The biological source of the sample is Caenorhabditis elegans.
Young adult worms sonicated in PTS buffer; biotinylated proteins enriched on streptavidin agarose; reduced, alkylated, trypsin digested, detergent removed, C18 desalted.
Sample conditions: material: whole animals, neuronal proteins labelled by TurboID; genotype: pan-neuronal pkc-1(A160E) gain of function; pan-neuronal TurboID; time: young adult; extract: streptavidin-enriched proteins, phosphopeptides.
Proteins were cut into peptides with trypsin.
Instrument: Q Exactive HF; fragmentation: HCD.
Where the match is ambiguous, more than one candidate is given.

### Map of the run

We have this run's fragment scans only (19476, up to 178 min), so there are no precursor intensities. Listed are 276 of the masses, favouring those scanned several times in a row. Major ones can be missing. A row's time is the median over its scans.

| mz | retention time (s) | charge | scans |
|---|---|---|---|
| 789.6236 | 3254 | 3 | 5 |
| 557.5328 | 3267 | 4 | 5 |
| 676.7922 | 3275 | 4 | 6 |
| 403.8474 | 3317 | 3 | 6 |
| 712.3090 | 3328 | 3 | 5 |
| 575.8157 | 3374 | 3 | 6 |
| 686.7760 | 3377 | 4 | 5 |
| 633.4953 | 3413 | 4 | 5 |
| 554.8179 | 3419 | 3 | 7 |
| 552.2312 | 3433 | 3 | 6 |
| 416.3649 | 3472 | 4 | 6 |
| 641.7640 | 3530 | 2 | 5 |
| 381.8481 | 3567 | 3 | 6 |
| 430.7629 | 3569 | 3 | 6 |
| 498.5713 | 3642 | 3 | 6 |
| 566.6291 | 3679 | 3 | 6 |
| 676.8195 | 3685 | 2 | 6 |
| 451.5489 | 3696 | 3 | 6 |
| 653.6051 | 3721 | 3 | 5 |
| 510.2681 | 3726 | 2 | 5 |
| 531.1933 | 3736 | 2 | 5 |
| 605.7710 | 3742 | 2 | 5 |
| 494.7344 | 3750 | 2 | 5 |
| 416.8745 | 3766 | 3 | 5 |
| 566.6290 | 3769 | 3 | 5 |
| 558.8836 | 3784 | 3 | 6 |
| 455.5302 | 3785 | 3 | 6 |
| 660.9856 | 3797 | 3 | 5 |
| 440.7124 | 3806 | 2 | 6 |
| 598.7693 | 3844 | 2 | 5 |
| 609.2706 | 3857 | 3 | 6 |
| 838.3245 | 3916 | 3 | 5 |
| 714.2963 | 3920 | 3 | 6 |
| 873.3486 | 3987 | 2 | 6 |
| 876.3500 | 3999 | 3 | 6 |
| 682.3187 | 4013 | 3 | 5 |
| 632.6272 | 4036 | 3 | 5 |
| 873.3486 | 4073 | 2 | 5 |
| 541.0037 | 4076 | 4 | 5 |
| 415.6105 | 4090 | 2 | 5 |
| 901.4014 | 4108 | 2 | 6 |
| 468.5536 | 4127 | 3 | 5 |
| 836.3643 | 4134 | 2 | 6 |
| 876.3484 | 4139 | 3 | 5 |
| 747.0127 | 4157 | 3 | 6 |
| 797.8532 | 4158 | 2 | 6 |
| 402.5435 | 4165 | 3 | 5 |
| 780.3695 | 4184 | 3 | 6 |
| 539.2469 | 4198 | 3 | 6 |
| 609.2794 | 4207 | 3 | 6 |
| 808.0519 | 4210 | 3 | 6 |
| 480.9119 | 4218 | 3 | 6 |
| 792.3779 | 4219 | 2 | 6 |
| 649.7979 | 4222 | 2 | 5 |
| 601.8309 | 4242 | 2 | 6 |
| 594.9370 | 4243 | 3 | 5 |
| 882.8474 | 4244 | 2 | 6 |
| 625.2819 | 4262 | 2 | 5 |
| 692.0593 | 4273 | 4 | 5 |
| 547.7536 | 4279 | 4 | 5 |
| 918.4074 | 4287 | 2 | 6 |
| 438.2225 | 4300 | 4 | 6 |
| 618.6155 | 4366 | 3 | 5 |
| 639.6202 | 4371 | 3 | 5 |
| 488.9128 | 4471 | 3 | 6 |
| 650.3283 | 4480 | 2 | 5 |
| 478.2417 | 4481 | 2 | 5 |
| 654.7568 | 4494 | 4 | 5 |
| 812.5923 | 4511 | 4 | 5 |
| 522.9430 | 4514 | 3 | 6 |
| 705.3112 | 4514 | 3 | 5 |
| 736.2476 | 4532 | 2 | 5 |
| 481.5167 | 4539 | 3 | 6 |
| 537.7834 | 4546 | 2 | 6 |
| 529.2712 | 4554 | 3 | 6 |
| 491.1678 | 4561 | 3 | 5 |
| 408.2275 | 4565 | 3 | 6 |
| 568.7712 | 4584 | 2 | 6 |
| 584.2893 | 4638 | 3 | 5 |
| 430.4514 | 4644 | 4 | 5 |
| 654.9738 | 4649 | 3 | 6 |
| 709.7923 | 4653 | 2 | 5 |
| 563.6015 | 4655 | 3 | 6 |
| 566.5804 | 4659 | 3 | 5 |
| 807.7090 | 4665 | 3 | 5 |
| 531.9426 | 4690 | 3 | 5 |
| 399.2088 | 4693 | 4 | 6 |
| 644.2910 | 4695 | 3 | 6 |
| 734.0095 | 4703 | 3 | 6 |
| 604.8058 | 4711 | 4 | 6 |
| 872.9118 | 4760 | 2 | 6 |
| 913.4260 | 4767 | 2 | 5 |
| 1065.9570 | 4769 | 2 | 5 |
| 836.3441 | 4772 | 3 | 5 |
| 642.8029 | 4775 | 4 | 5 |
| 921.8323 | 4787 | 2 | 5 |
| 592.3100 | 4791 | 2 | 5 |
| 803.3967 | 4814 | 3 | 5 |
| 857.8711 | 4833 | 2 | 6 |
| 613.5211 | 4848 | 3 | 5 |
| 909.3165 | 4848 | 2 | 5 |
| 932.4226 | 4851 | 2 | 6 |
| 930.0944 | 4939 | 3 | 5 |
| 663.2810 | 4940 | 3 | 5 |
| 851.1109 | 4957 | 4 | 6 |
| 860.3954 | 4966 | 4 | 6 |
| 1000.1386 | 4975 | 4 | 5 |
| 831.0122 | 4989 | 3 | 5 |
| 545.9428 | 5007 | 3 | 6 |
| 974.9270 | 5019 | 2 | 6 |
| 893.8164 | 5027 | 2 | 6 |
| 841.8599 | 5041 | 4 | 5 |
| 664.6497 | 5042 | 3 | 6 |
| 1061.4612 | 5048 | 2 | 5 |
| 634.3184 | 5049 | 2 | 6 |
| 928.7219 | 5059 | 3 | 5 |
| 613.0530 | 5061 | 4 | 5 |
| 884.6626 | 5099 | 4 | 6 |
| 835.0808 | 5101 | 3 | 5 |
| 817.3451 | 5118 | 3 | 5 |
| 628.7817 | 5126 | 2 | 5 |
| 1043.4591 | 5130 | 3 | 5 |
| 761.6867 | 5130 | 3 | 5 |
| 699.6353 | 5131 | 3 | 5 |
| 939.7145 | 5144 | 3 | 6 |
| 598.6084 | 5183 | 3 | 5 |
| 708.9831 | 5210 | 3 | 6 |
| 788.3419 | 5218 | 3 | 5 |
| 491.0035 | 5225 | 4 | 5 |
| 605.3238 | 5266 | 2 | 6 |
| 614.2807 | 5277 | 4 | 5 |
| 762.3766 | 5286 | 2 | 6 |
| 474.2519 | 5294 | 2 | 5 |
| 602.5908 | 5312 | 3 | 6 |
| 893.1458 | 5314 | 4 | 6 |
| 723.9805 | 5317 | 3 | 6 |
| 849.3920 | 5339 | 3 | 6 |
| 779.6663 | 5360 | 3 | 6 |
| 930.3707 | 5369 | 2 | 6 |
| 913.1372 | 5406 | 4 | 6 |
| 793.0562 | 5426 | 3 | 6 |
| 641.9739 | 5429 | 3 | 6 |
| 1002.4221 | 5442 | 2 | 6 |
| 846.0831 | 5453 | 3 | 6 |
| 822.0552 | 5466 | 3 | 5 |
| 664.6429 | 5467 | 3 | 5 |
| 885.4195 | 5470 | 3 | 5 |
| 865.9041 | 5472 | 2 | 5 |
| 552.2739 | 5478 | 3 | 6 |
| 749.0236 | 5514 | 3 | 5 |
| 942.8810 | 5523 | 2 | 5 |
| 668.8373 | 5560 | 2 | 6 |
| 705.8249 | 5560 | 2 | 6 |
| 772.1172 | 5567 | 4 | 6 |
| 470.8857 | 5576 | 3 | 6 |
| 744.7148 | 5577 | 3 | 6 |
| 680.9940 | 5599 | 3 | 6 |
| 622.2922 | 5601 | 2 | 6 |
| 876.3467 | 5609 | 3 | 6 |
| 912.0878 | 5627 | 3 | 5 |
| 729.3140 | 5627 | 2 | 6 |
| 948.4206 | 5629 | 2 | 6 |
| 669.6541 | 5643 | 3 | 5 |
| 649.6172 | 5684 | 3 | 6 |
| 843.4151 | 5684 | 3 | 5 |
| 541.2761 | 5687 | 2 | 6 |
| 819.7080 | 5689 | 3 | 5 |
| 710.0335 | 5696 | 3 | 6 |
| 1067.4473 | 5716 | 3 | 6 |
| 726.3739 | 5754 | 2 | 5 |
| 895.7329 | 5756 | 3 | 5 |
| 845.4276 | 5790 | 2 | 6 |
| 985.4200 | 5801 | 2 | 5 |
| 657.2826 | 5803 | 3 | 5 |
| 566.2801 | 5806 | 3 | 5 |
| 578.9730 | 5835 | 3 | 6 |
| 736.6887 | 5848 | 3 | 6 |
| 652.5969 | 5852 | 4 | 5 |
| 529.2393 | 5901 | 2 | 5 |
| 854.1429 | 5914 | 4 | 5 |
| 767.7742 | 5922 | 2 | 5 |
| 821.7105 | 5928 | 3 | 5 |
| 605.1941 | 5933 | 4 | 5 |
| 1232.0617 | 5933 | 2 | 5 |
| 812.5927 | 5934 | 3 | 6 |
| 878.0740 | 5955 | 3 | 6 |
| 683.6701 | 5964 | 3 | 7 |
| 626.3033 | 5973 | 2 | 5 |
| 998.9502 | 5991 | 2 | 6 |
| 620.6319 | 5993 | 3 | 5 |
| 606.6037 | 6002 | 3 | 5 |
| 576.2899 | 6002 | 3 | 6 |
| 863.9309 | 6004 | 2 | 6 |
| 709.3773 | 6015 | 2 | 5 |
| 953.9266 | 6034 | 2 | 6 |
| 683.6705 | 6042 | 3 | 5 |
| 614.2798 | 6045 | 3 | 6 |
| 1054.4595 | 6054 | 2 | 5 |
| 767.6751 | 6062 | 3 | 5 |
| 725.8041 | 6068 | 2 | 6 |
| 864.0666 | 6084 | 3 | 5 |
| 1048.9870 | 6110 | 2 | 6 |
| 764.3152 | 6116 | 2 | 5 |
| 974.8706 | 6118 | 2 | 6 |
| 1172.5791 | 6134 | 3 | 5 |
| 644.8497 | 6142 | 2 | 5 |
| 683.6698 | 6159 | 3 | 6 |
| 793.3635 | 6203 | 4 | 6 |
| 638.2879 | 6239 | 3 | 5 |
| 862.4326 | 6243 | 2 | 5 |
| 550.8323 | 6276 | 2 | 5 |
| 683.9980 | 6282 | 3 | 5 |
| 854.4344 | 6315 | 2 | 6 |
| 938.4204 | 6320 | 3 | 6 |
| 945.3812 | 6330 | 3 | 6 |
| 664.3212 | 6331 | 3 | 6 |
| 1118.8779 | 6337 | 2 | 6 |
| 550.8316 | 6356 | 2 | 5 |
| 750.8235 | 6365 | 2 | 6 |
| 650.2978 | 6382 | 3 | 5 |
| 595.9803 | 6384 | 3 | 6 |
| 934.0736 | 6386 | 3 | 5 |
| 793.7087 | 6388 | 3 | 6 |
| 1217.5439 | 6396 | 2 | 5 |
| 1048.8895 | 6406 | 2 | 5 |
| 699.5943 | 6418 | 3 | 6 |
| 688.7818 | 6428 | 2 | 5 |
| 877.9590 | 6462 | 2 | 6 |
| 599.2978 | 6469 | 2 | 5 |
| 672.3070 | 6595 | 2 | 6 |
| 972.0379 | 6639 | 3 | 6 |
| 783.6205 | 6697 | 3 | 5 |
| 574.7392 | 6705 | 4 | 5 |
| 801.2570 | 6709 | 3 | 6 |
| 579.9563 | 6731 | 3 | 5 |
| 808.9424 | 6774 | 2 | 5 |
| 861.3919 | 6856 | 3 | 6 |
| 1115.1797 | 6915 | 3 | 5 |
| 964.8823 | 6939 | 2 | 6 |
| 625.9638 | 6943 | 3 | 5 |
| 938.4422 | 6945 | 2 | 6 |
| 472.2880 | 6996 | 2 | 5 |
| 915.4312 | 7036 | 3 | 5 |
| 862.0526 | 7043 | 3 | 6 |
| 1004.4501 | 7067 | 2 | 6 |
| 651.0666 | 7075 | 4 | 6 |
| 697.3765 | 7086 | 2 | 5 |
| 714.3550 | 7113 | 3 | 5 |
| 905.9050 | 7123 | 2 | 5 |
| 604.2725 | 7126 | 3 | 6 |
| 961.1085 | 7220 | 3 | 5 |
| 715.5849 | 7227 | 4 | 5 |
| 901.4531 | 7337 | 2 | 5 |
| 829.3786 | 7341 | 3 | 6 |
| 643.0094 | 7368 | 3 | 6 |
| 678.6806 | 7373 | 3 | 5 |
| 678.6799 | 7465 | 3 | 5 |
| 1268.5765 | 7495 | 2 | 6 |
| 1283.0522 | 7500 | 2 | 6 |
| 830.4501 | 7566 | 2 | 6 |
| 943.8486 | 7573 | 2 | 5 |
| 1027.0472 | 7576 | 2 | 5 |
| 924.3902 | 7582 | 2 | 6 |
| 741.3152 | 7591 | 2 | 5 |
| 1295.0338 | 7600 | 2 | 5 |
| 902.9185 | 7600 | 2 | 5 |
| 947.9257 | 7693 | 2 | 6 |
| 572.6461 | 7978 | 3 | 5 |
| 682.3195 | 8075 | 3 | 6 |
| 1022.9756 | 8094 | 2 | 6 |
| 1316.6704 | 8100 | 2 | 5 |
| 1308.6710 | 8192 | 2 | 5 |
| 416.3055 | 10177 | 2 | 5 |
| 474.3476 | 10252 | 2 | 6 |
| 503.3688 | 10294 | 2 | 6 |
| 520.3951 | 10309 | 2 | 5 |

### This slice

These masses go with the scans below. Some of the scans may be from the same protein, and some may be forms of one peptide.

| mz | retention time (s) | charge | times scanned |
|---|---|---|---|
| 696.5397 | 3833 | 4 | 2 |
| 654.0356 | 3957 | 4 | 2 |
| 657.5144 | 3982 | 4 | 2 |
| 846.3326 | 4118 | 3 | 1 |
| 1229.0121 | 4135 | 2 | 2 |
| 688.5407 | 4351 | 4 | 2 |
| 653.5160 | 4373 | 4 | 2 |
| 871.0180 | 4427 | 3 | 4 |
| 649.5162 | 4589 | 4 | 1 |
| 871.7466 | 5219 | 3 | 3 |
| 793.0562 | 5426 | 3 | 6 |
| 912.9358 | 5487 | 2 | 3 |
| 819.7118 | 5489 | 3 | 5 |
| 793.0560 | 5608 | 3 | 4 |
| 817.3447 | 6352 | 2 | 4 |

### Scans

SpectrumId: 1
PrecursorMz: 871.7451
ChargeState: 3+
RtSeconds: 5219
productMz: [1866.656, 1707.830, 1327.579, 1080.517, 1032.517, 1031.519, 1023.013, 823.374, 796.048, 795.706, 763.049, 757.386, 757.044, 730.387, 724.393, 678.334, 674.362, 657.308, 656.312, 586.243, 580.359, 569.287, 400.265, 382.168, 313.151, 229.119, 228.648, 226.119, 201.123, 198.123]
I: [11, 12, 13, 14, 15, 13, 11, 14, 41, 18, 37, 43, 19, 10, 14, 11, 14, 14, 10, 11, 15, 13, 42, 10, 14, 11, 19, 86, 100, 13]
Assignments:
a2: 201.123
b2: 229.119
int PQS: 313.151
y3: 400.265
y9++: 569.287
y5-H3PO4: 580.359
y11++: 674.362
y5: 678.334
y21+++: 795.706
y21+++ isotope: 796.048
y19-H3PO4++: 1031.519
y19++: 1080.517
Possible peptides: {"DIPQSSADALTS(ph)PITTKEPT(ph)PKR": 0.55, "DIPQSS(ph)ADALTSPITTKEPT(ph)PKR": 0.10, "DIPQS(ph)SADALTSPITTKEPT(ph)PKR": 0.10, "DIPQSSADALT(ph)SPITTKEPT(ph)PKR": 0.10}

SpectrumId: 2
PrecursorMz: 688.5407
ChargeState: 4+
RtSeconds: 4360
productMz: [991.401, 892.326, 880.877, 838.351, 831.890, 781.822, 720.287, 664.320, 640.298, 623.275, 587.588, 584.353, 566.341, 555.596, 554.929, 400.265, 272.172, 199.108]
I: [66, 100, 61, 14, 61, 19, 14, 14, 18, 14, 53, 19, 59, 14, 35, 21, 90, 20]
Assignments:
int PT: 199.108
y3: 400.265
y5-H3PO4: 566.341
y14+++: 587.588
y5: 664.320
b6: 720.287
y12++: 781.822
y14-H3PO4++: 831.890
y14++: 880.877
b8: 892.326
b9: 991.401
Possible peptides: {"KMEDSEDGVPTYC(cam)SNDMKPS(ph)PKR": 0.90}

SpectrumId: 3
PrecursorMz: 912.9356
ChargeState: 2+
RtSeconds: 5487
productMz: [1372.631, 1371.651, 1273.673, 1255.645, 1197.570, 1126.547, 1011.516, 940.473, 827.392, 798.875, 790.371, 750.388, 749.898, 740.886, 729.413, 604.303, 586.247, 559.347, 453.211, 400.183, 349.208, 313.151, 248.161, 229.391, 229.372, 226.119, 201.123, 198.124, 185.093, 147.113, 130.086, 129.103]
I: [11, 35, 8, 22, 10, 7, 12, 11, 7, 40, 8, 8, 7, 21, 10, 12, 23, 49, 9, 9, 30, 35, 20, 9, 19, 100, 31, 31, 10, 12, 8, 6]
Assignments:
y1-H2O: 129.103
y1-NH3: 130.086
y1: 147.113
int PQ-CO: 198.124
a2: 201.123
int PQ: 226.119
y2: 248.161
int PQS: 313.151
y3: 349.208
int PQSS: 400.183
y5: 559.347
int PQSSAD: 586.247
y7-H3PO4: 729.413
y15-H3PO4++: 749.898
y15-NH3++: 790.371
y15++: 798.875
y7: 827.392
y8: 940.473
y9: 1011.516
y10: 1126.547
y11: 1197.570
y13-H3PO4: 1273.673
y13: 1371.651
Possible peptides: {"DIPQSSADALTS(ph)PITTK": 0.85, "DIPQSSADALT(ph)SPITTK": 0.10}

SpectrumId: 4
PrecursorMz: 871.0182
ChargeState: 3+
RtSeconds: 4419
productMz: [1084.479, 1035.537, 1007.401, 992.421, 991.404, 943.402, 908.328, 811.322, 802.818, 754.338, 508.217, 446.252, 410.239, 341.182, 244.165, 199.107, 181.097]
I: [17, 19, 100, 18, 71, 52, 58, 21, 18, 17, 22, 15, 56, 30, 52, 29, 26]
Assignments:
int PT-H2O: 181.097
int PT: 199.107
y2: 244.165
b3-CH4SO: 341.182
y4-H3PO4: 410.239
y4: 508.217
y13++: 802.818
b8: 908.328
b9-CH4SO: 943.402
b9: 1007.401
Possible peptides: {"KM(ox)EDSEDGVPTYC(cam)SNDMKPS(ph)PK": 0.60}

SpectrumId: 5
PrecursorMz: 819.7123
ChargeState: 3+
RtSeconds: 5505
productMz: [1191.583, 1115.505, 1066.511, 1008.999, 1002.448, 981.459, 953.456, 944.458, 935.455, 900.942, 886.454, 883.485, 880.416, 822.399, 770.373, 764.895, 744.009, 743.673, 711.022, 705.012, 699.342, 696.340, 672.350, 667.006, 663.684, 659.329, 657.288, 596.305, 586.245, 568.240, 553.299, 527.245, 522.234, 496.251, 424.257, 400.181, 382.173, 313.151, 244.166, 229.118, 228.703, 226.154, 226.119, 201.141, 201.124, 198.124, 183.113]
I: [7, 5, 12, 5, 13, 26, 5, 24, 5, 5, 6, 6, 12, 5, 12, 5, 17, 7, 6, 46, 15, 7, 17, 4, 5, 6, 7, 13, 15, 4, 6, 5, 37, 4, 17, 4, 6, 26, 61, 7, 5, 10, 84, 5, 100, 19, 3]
Relative to scan 3, this peptide measures about 632.26 Da heavier. Moved by the same mass: scan 3's y2 to 880.416 (y7 here), y3 to 981.459 (y8 here), y5 to 1191.583 (y10 here).
Assignments:
int PQ-CO: 198.124
a2: 201.124
int PQ: 226.119
y2-H2O: 226.154
b2: 229.118
y2: 244.166
int PQS: 313.151
int PQSS: 400.181
y4-H3PO4: 424.257
y4: 522.234
y5-H3PO4: 553.299
int PQSSAD: 586.245
y10++: 596.305
b7: 699.342
y20+++: 743.673
y20+++ isotope: 744.009
y14++: 822.399
y7: 880.416
y8-H3PO4: 883.485
y18-H3PO4++: 953.456
y8: 981.459
y18++: 1002.448
y10: 1191.583
Possible peptides: {"DIPQSSADALTS(ph)PITTKEPT(ph)PK": 0.65, "DIPQSSADALT(ph)SPITTKEPT(ph)PK": 0.15}

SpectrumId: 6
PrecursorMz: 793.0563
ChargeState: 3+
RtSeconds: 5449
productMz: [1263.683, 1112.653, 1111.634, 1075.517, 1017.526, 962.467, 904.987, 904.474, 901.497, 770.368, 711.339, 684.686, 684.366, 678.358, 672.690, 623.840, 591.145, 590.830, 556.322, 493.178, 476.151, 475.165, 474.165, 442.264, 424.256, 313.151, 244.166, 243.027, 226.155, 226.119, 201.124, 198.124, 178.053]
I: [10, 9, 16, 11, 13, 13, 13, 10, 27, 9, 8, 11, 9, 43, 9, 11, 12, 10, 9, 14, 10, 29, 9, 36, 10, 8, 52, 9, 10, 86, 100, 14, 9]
Assignments:
int PQ-CO: 198.124
a2: 201.124
int PQ: 226.119
y2-H2O: 226.155
y2: 244.166
int PQS: 313.151
y4-H2O: 424.256
y4: 442.264
y10++: 556.322
y11-H3PO4++: 590.830
y8: 901.497
y18++: 962.467
y10: 1111.634
Possible peptides: {"DIPQSSADALTS(ph)PITTKEPTPK": 0.85}

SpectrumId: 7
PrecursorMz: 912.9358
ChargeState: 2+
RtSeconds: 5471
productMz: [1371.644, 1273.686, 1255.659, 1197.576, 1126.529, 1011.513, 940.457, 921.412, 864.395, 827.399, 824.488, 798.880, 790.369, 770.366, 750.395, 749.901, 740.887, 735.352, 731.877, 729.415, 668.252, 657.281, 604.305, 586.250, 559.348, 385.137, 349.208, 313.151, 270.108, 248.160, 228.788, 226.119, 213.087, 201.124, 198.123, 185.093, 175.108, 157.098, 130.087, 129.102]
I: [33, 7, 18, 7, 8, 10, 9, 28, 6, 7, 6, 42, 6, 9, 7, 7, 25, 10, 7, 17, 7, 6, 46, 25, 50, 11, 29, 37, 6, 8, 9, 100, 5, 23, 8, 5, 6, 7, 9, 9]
The same precursor as scan 3 and at about the same time. Recurring here: scan 3's y3, y5, y7, y9, y10, y11, y13 and y15++.
Assignments:
y1-H2O: 129.102
y1-NH3: 130.087
int PQ-CO: 198.123
a2: 201.124
int PQ: 226.119
y2: 248.160
int PQS: 313.151
y3: 349.208
y5: 559.348
int PQSSAD: 586.250
y7-H3PO4: 729.415
y15-NH3++: 790.369
y15++: 798.880
y7: 827.399
y9: 1011.513
y10: 1126.529
y11: 1197.576
y13: 1371.644
Possible peptides: {"DIPQSSADALTS(ph)PITTK": 0.85, "DIPQSSADALT(ph)SPITTK": 0.15}

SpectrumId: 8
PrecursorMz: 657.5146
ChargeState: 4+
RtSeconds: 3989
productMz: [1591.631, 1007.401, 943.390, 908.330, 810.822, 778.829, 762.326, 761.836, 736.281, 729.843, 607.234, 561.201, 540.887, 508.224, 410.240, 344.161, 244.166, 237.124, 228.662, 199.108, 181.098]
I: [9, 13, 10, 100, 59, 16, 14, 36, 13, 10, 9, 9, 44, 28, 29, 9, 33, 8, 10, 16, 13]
Assignments:
int PT-H2O: 181.098
int PT: 199.108
y2: 244.166
y4-H3PO4: 410.240
y4: 508.224
y13+++: 540.887
b5: 607.234
b6: 736.281
y13-H3PO4++: 761.836
y13-CH4SO++: 778.829
y13++: 810.822
b8: 908.330
b9: 1007.401
Possible peptides: {"KM(ox)EDSEDGVPTYC(cam)SNDM(ox)KPS(ph)PK": 0.90}

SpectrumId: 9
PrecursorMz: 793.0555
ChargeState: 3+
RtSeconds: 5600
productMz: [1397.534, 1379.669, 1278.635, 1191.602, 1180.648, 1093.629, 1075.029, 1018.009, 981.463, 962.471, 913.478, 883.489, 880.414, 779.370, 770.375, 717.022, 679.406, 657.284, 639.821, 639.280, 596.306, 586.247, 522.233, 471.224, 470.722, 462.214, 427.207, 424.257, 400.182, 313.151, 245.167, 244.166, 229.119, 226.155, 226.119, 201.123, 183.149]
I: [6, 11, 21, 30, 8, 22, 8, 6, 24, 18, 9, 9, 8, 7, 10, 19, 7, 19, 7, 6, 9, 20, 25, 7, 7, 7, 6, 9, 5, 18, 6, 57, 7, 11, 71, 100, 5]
Assignments:
a2: 201.123
int PQ: 226.119
y2-H2O: 226.155
b2: 229.119
y2: 244.166
int PQS: 313.151
int PQSS: 400.182
y4-H3PO4: 424.257
int PQSSA: 471.224
y4: 522.233
int PQSSAD: 586.247
y10++: 596.306
y11++: 639.821
y20+++: 717.022
y6: 779.370
y7: 880.414
y8-H3PO4: 883.489
y18-H3PO4++: 913.478
y18++: 962.471
y8: 981.463
y20++: 1075.029
y10-H3PO4: 1093.629
y11-H3PO4: 1180.648
y10: 1191.602
y11: 1278.635
y12: 1379.669
Possible peptides: {"DIPQSSADALTSPITTKEPT(ph)PK": 0.90}

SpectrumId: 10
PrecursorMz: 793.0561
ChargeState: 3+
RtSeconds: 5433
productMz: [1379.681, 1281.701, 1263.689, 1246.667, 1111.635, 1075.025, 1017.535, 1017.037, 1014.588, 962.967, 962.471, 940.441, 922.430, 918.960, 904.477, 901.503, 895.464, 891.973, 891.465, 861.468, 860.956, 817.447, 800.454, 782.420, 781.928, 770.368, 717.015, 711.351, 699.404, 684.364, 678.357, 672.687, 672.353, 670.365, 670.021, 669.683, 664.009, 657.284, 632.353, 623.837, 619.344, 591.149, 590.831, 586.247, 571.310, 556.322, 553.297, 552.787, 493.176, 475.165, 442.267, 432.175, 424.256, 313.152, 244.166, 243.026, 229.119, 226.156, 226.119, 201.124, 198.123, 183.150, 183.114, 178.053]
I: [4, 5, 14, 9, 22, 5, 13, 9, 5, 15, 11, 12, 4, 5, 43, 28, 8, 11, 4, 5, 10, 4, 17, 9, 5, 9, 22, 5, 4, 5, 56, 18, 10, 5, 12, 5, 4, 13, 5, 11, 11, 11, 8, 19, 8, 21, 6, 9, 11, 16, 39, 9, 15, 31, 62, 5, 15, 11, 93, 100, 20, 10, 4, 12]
Same precursor as scan 6 and at about the same time. The peaks in common include scan 6's y2, y4, y8, y10, y10++ and y18++.
Assignments:
a2: 201.124
y2-H2O: 226.156
b2: 229.119
y2: 244.166
int PQS: 313.152
y4-H2O: 424.256
y4: 442.267
y5-H2O: 553.297
y10++: 556.322
y5: 571.310
int PQSSAD: 586.247
y11-H3PO4++: 590.831
y6: 699.404
y20+++: 717.015
y7: 800.454
y8: 901.503
y17++: 918.960
y18++: 962.471
y18++ isotope: 962.967
y9: 1014.588
y20++: 1075.025
y10: 1111.635
y12-H3PO4: 1281.701
y12: 1379.681
Possible peptides: {"DIPQSSADALTS(ph)PITTKEPTPK": 0.95}

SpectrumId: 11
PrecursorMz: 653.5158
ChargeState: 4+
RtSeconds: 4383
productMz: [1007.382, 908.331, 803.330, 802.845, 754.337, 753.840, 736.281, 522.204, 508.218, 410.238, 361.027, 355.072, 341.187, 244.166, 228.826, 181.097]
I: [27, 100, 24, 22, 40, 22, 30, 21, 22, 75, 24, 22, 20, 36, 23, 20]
Against scan 8, the neutral mass is about 16.00 Da lighter. Shared peaks include that scan's b6, b8, y2 and y4.
Assignments:
y2: 244.166
y4-H3PO4: 410.238
y4: 508.218
int PTYC(cam): 522.204
b6: 736.281
y13-H3PO4++: 753.840
y13-H3PO4++ isotope: 754.337
b8: 908.331
Possible peptides: {"KM(ox)EDSEDGVPTYC(cam)SNDMKPS(ph)PK": 0.60}

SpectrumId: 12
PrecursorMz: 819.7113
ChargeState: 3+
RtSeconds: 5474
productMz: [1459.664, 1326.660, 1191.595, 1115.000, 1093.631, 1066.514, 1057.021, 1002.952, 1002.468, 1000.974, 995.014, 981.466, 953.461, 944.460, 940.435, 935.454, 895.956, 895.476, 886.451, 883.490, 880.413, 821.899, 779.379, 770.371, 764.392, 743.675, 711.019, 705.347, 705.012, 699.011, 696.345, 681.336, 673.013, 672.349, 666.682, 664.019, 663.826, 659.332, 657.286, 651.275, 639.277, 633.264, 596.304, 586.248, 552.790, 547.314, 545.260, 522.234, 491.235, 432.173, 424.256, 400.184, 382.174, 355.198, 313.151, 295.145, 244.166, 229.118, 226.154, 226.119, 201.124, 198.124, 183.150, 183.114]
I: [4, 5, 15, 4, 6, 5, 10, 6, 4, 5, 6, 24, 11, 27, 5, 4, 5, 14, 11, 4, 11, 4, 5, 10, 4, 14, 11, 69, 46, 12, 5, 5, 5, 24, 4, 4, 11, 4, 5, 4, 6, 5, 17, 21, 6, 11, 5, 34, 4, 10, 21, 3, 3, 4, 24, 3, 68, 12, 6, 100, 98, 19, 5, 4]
Relative to scan 6, the neutral mass is about 79.97 Da heavier. Recurring here: scan 6's y2. Shifted by that mass, divided by the ion's charge: that scan's y4 to 522.234, y8 to 981.466, y10 to 1191.595, y10++ to 596.304, y18++ to 1002.468.
Assignments:
int PQ-CO: 198.124
a2: 201.124
int PQ: 226.119
y2-H2O: 226.154
b2: 229.118
y2: 244.166
int PQS: 313.151
int KEP: 355.198
int PQSS: 400.184
y4-H3PO4: 424.256
y8++: 491.235
y4: 522.234
y10-H3PO4++: 547.314
int PQSSAD: 586.248
y10++: 596.304
y5-H2O: 633.264
y5: 651.275
y12-H3PO4++: 681.336
y20+++: 743.675
y6: 779.379
y7: 880.413
y8-H3PO4: 883.490
y18-H3PO4++: 953.461
y8: 981.466
y18++: 1002.468
y10-H3PO4: 1093.631
y20++: 1115.000
y10: 1191.595
y12: 1459.664
Possible peptides: {"DIPQSSADALTS(ph)PITTKEPT(ph)PK": 0.75, "DIPQSSADALT(ph)SPITTKEPT(ph)PK": 0.15}

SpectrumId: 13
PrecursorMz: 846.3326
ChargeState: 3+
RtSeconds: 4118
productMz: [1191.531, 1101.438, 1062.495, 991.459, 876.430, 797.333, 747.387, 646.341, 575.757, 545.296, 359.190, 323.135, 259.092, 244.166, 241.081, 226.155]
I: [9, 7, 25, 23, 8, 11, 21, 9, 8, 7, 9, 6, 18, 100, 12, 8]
Assignments:
y2-H2O: 226.155
int EE-H2O: 241.081
y2: 244.166
int EE: 259.092
y3: 359.190
y5: 545.296
y6: 646.341
y7: 747.387
y8: 876.430
y9: 991.459
y10: 1062.495
y11: 1191.531
Possible peptides: {"EAAS(ph)PKQS(ph)EEEEADETTSVDPK": 0.90}

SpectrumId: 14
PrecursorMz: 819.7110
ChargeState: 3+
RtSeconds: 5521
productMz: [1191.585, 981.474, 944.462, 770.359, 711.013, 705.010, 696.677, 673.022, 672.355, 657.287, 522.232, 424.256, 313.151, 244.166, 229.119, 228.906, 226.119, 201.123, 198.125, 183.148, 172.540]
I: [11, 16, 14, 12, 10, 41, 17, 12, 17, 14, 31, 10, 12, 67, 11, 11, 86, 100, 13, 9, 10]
Assignments:
int PQ-CO: 198.125
a2: 201.123
int PQ: 226.119
b2: 229.119
y2: 244.166
int PQS: 313.151
y4-H3PO4: 424.256
y4: 522.232
y8: 981.474
y10: 1191.585
Possible peptides: {"DIPQSSADALTS(ph)PITTKEPT(ph)PK": 0.35, "DIPQS(ph)SADALTSPITTKEPT(ph)PK": 0.05, "DIPQSS(ph)ADALTSPITTKEPT(ph)PK": 0.05, "DIPQSSADALT(ph)SPITTKEPT(ph)PK": 0.05}

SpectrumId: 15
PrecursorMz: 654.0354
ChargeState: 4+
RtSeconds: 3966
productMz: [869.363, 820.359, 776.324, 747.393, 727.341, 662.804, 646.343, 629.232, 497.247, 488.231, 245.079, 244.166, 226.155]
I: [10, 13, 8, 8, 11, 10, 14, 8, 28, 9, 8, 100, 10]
Compared with scan 13, this peptide measures about 76.14 Da heavier. Shared peaks include scan 13's y2, y6 and y7.
Assignments:
y2-H2O: 226.155
y2: 244.166
int DE: 245.079
b5-H3PO4: 497.247
y6: 646.343
b12-H3PO4++: 662.804
b13-H3PO4++: 727.341
y7: 747.393
b13++: 776.324
b15++: 869.363
Possible peptides: {"REAAS(ph)PKQSEEEEADETTSVDPK": 0.85, "REAASPKQS(ph)EEEEADETTSVDPK": 0.05}

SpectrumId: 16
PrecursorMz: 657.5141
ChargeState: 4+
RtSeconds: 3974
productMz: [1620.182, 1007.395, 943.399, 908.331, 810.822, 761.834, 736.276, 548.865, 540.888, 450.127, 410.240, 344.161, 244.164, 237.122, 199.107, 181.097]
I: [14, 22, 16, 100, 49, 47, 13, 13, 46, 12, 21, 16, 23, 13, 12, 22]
Same precursor as scan 8 and at about the same time. Shared peaks include that scan's b6, b8, b9, y2, y13++ and y13+++.
Assignments:
int PT-H2O: 181.097
int PT: 199.107
y2: 244.164
y4-H3PO4: 410.240
y13+++: 540.888
b6: 736.276
y13-H3PO4++: 761.834
y13++: 810.822
b8: 908.331
b9-CH4SO: 943.399
b9: 1007.395
Possible peptides: {"KM(ox)EDSEDGVPTYC(cam)SNDM(ox)KPS(ph)PK": 0.55}

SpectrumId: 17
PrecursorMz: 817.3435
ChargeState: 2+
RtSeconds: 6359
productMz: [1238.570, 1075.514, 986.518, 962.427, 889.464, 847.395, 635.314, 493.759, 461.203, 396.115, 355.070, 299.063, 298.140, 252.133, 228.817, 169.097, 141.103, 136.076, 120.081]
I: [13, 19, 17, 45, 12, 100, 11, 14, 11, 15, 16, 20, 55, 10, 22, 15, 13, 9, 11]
Assignments:
immonium Y: 136.076
b2-H3PO4: 169.097
b3-H3PO4: 298.140
b3: 396.115
b4-H3PO4: 461.203
y5: 635.314
y7: 847.395
y8: 962.427
y9: 1075.514
y10: 1238.570
Possible peptides: {"S(ph)VEYIDPDMISER": 0.99}

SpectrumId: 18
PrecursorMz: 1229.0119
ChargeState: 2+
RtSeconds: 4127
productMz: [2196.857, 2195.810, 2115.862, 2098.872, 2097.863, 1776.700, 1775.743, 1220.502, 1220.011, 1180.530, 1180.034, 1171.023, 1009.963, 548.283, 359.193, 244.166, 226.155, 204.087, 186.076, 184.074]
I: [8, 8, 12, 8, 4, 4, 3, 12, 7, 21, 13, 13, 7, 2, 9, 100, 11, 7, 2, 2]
Assignments:
y2-H2O: 226.155
y2: 244.166
y3: 359.193
y18++: 1009.963
precursor-H3PO4++: 1180.034
precursor-H3PO4++ isotope: 1180.530
precursor-H2O++: 1220.011
precursor-NH3++: 1220.502
y16-H2O: 1775.743
y16-NH3: 1776.700
b19: 2098.872
b20-H3PO4: 2115.862
b20-H2O: 2195.810
b20-NH3: 2196.857
Possible peptides: {"EAAS(ph)PKQSEEEEADETTSVDPK": 0.30, "EAASPKQSEEEEADETTS(ph)VDPK": 0.10, "EAASPKQS(ph)EEEEADETTSVDPK": 0.05, "EAASPKQSEEEEADETT(ph)SVDPK": 0.05}

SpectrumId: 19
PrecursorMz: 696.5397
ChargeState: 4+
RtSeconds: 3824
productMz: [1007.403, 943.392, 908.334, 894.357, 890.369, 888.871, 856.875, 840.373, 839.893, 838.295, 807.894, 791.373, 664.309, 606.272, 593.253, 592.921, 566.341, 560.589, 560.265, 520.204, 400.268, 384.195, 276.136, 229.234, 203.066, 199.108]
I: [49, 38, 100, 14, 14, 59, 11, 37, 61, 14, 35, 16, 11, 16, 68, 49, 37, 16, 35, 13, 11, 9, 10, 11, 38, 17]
Relative to scan 8, the neutral mass is about 156.10 Da heavier. The peaks in common include that scan's b8 and b9. Shifted by that mass, divided by the ion's charge: scan 8's y2 to 400.268 (y3 here), y4 to 664.309 (y5 here), y13++ to 888.871 (y14++ here), y13+++ to 592.921 (y14+++ here).
Assignments:
int PT: 199.108
int DS: 203.066
b2: 276.136
y3: 400.268
b4: 520.204
y5-H3PO4: 566.341
y14+++: 592.921
y14+++ isotope: 593.253
y5: 664.309
y13-H3PO4++: 791.373
y14-H3PO4++: 839.893
y14-CH4SO++: 856.875
y14++: 888.871
b8: 908.334
b9: 1007.403
Possible peptides: {"KM(ox)EDSEDGVPTYC(cam)SNDM(ox)KPS(ph)PKR": 0.90}

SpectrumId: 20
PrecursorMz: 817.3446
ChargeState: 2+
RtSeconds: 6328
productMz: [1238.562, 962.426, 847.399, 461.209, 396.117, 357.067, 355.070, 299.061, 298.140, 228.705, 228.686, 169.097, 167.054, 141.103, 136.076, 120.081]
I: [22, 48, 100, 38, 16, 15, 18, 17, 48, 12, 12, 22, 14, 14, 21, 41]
Same precursor as scan 17. Recurring here: scan 17's b3, y7, y8 and y10.
Assignments:
immonium Y: 136.076
b2-H3PO4: 169.097
b3-H3PO4: 298.140
b3: 396.117
b4-H3PO4: 461.209
y7: 847.399
y8: 962.426
y10: 1238.562
Possible peptides: {"S(ph)VEYIDPDMISER": 0.90}

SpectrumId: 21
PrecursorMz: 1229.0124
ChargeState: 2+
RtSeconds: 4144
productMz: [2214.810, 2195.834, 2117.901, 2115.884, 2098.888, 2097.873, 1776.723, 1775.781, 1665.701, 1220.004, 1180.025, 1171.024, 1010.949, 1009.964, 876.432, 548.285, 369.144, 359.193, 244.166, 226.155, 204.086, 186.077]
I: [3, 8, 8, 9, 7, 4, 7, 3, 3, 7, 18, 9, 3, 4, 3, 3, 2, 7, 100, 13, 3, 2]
Compared with scan 13, the neutral mass is about 79.97 Da lighter. Shared peaks include that scan's y2, y3 and y8.
Assignments:
y2-H2O: 226.155
y2: 244.166
y3: 359.193
y8: 876.432
y18++: 1009.964
precursor-H3PO4++: 1180.025
precursor-H2O++: 1220.004
y15: 1665.701
y16-NH3: 1776.723
b20-H3PO4: 2115.884
b20-H2O: 2195.834
Possible peptides: {"EAAS(ph)PKQSEEEEADETTSVDPK": 0.60}

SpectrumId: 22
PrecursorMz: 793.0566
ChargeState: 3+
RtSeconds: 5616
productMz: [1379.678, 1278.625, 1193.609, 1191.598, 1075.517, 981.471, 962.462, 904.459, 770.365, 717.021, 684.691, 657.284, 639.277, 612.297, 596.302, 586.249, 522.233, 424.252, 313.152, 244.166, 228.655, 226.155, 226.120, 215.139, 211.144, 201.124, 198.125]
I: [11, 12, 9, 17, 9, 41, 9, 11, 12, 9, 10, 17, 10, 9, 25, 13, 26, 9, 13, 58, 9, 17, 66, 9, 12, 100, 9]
Same precursor as scan 10, but 3 min later. A modification may sit on another residue here, which would move the fragments between the two sites. The peaks in common include that scan's y2, y12, y18++ and y20+++.
Assignments:
int PQ-CO: 198.125
a2: 201.124
int IP: 211.144
int LT: 215.139
int PQ: 226.120
y2-H2O: 226.155
y2: 244.166
int PQS: 313.152
y4-H3PO4: 424.252
y4: 522.233
int PQSSAD: 586.249
y10++: 596.302
y20+++: 717.021
y18++: 962.462
y8: 981.471
y10: 1191.598
y11: 1278.625
y12: 1379.678
Possible peptides: {"DIPQSSADALTSPITTKEPT(ph)PK": 0.90}

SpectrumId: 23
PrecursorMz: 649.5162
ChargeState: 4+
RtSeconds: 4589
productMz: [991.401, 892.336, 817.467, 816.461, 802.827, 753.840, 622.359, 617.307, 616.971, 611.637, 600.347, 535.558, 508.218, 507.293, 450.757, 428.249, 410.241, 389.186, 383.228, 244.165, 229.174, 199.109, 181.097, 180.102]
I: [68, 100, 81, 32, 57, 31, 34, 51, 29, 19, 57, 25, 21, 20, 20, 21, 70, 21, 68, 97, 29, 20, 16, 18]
Against scan 2, the neutral mass is about 156.10 Da lighter. Recurring here: that scan's b8 and b9. Shifted by that mass, divided by the ion's charge: that scan's y3 to 244.165 (y2 here), y5 to 508.218 (y4 here), y14++ to 802.827 (y13++ here), y14+++ to 535.558 (y13+++ here).
Assignments:
int PT-H2O: 181.097
int PT: 199.109
y2: 244.165
b3: 389.186
y4-H3PO4: 410.241
y4: 508.218
y13+++: 535.558
y13-H3PO4++: 753.840
y13++: 802.827
b8: 892.336
b9: 991.401
Possible peptides: {"KMEDSEDGVPTYC(cam)SNDMKPS(ph)PK": 0.60}

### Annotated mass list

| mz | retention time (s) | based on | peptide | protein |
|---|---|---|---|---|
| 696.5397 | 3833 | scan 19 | KM(ox)EDSEDGVPTYC(cam)SNDM(ox)KPS(ph)PKR | unc-16 |
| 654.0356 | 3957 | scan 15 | REAAS(ph)PKQSEEEEADETTSVDPK (site uncertain) | unc-16 |
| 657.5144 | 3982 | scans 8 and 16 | KM(ox)EDSEDGVPTYC(cam)SNDM(ox)KPS(ph)PK | unc-16 |
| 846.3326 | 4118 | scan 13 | EAAS(ph)PKQS(ph)EEEEADETTSVDPK | unc-16 |
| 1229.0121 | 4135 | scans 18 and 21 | EAAS(ph)PKQSEEEEADETTSVDPK (uncertain) | unc-16, if the peptide is right |
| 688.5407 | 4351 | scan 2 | KMEDSEDGVPTYC(cam)SNDMKPS(ph)PKR | unc-16 |
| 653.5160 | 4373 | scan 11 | KM(ox)EDSEDGVPTYC(cam)SNDMKPS(ph)PK (uncertain) | unc-16, if the peptide is right |
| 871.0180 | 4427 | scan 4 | KM(ox)EDSEDGVPTYC(cam)SNDMKPS(ph)PK (uncertain) | unc-16, if the peptide is right |
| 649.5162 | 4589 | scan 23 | KMEDSEDGVPTYC(cam)SNDMKPS(ph)PK (uncertain) | unc-16, if the peptide is right |
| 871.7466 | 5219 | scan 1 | DIPQSSADALTS(ph)PITTKEPT(ph)PKR (site uncertain) | unc-16 |
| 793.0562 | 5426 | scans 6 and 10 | DIPQSSADALTS(ph)PITTKEPTPK | unc-16 |
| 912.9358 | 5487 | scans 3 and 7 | DIPQSSADALTS(ph)PITTK (site uncertain) | unc-16 |
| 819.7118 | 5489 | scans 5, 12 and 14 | DIPQSSADALTS(ph)PITTKEPT(ph)PK (site uncertain) | unc-16 |
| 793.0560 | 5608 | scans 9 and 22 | DIPQSSADALTSPITTKEPT(ph)PK | unc-16 |
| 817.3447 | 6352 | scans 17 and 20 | S(ph)VEYIDPDMISER | unc-16 |

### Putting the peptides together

- Scans 1, 2, 3, 6, 7, 8, 9, 10, 12, 13, 15, 17, 19, 20 and 22: 8 peptides of JNK-interacting protein (unc-16, P34609). These scans cover residues 275-319, 544-556 and 770-792 of its 1190 residues. Scans 4, 5, 11, 14, 16, 18, 21 and 23 may belong here too.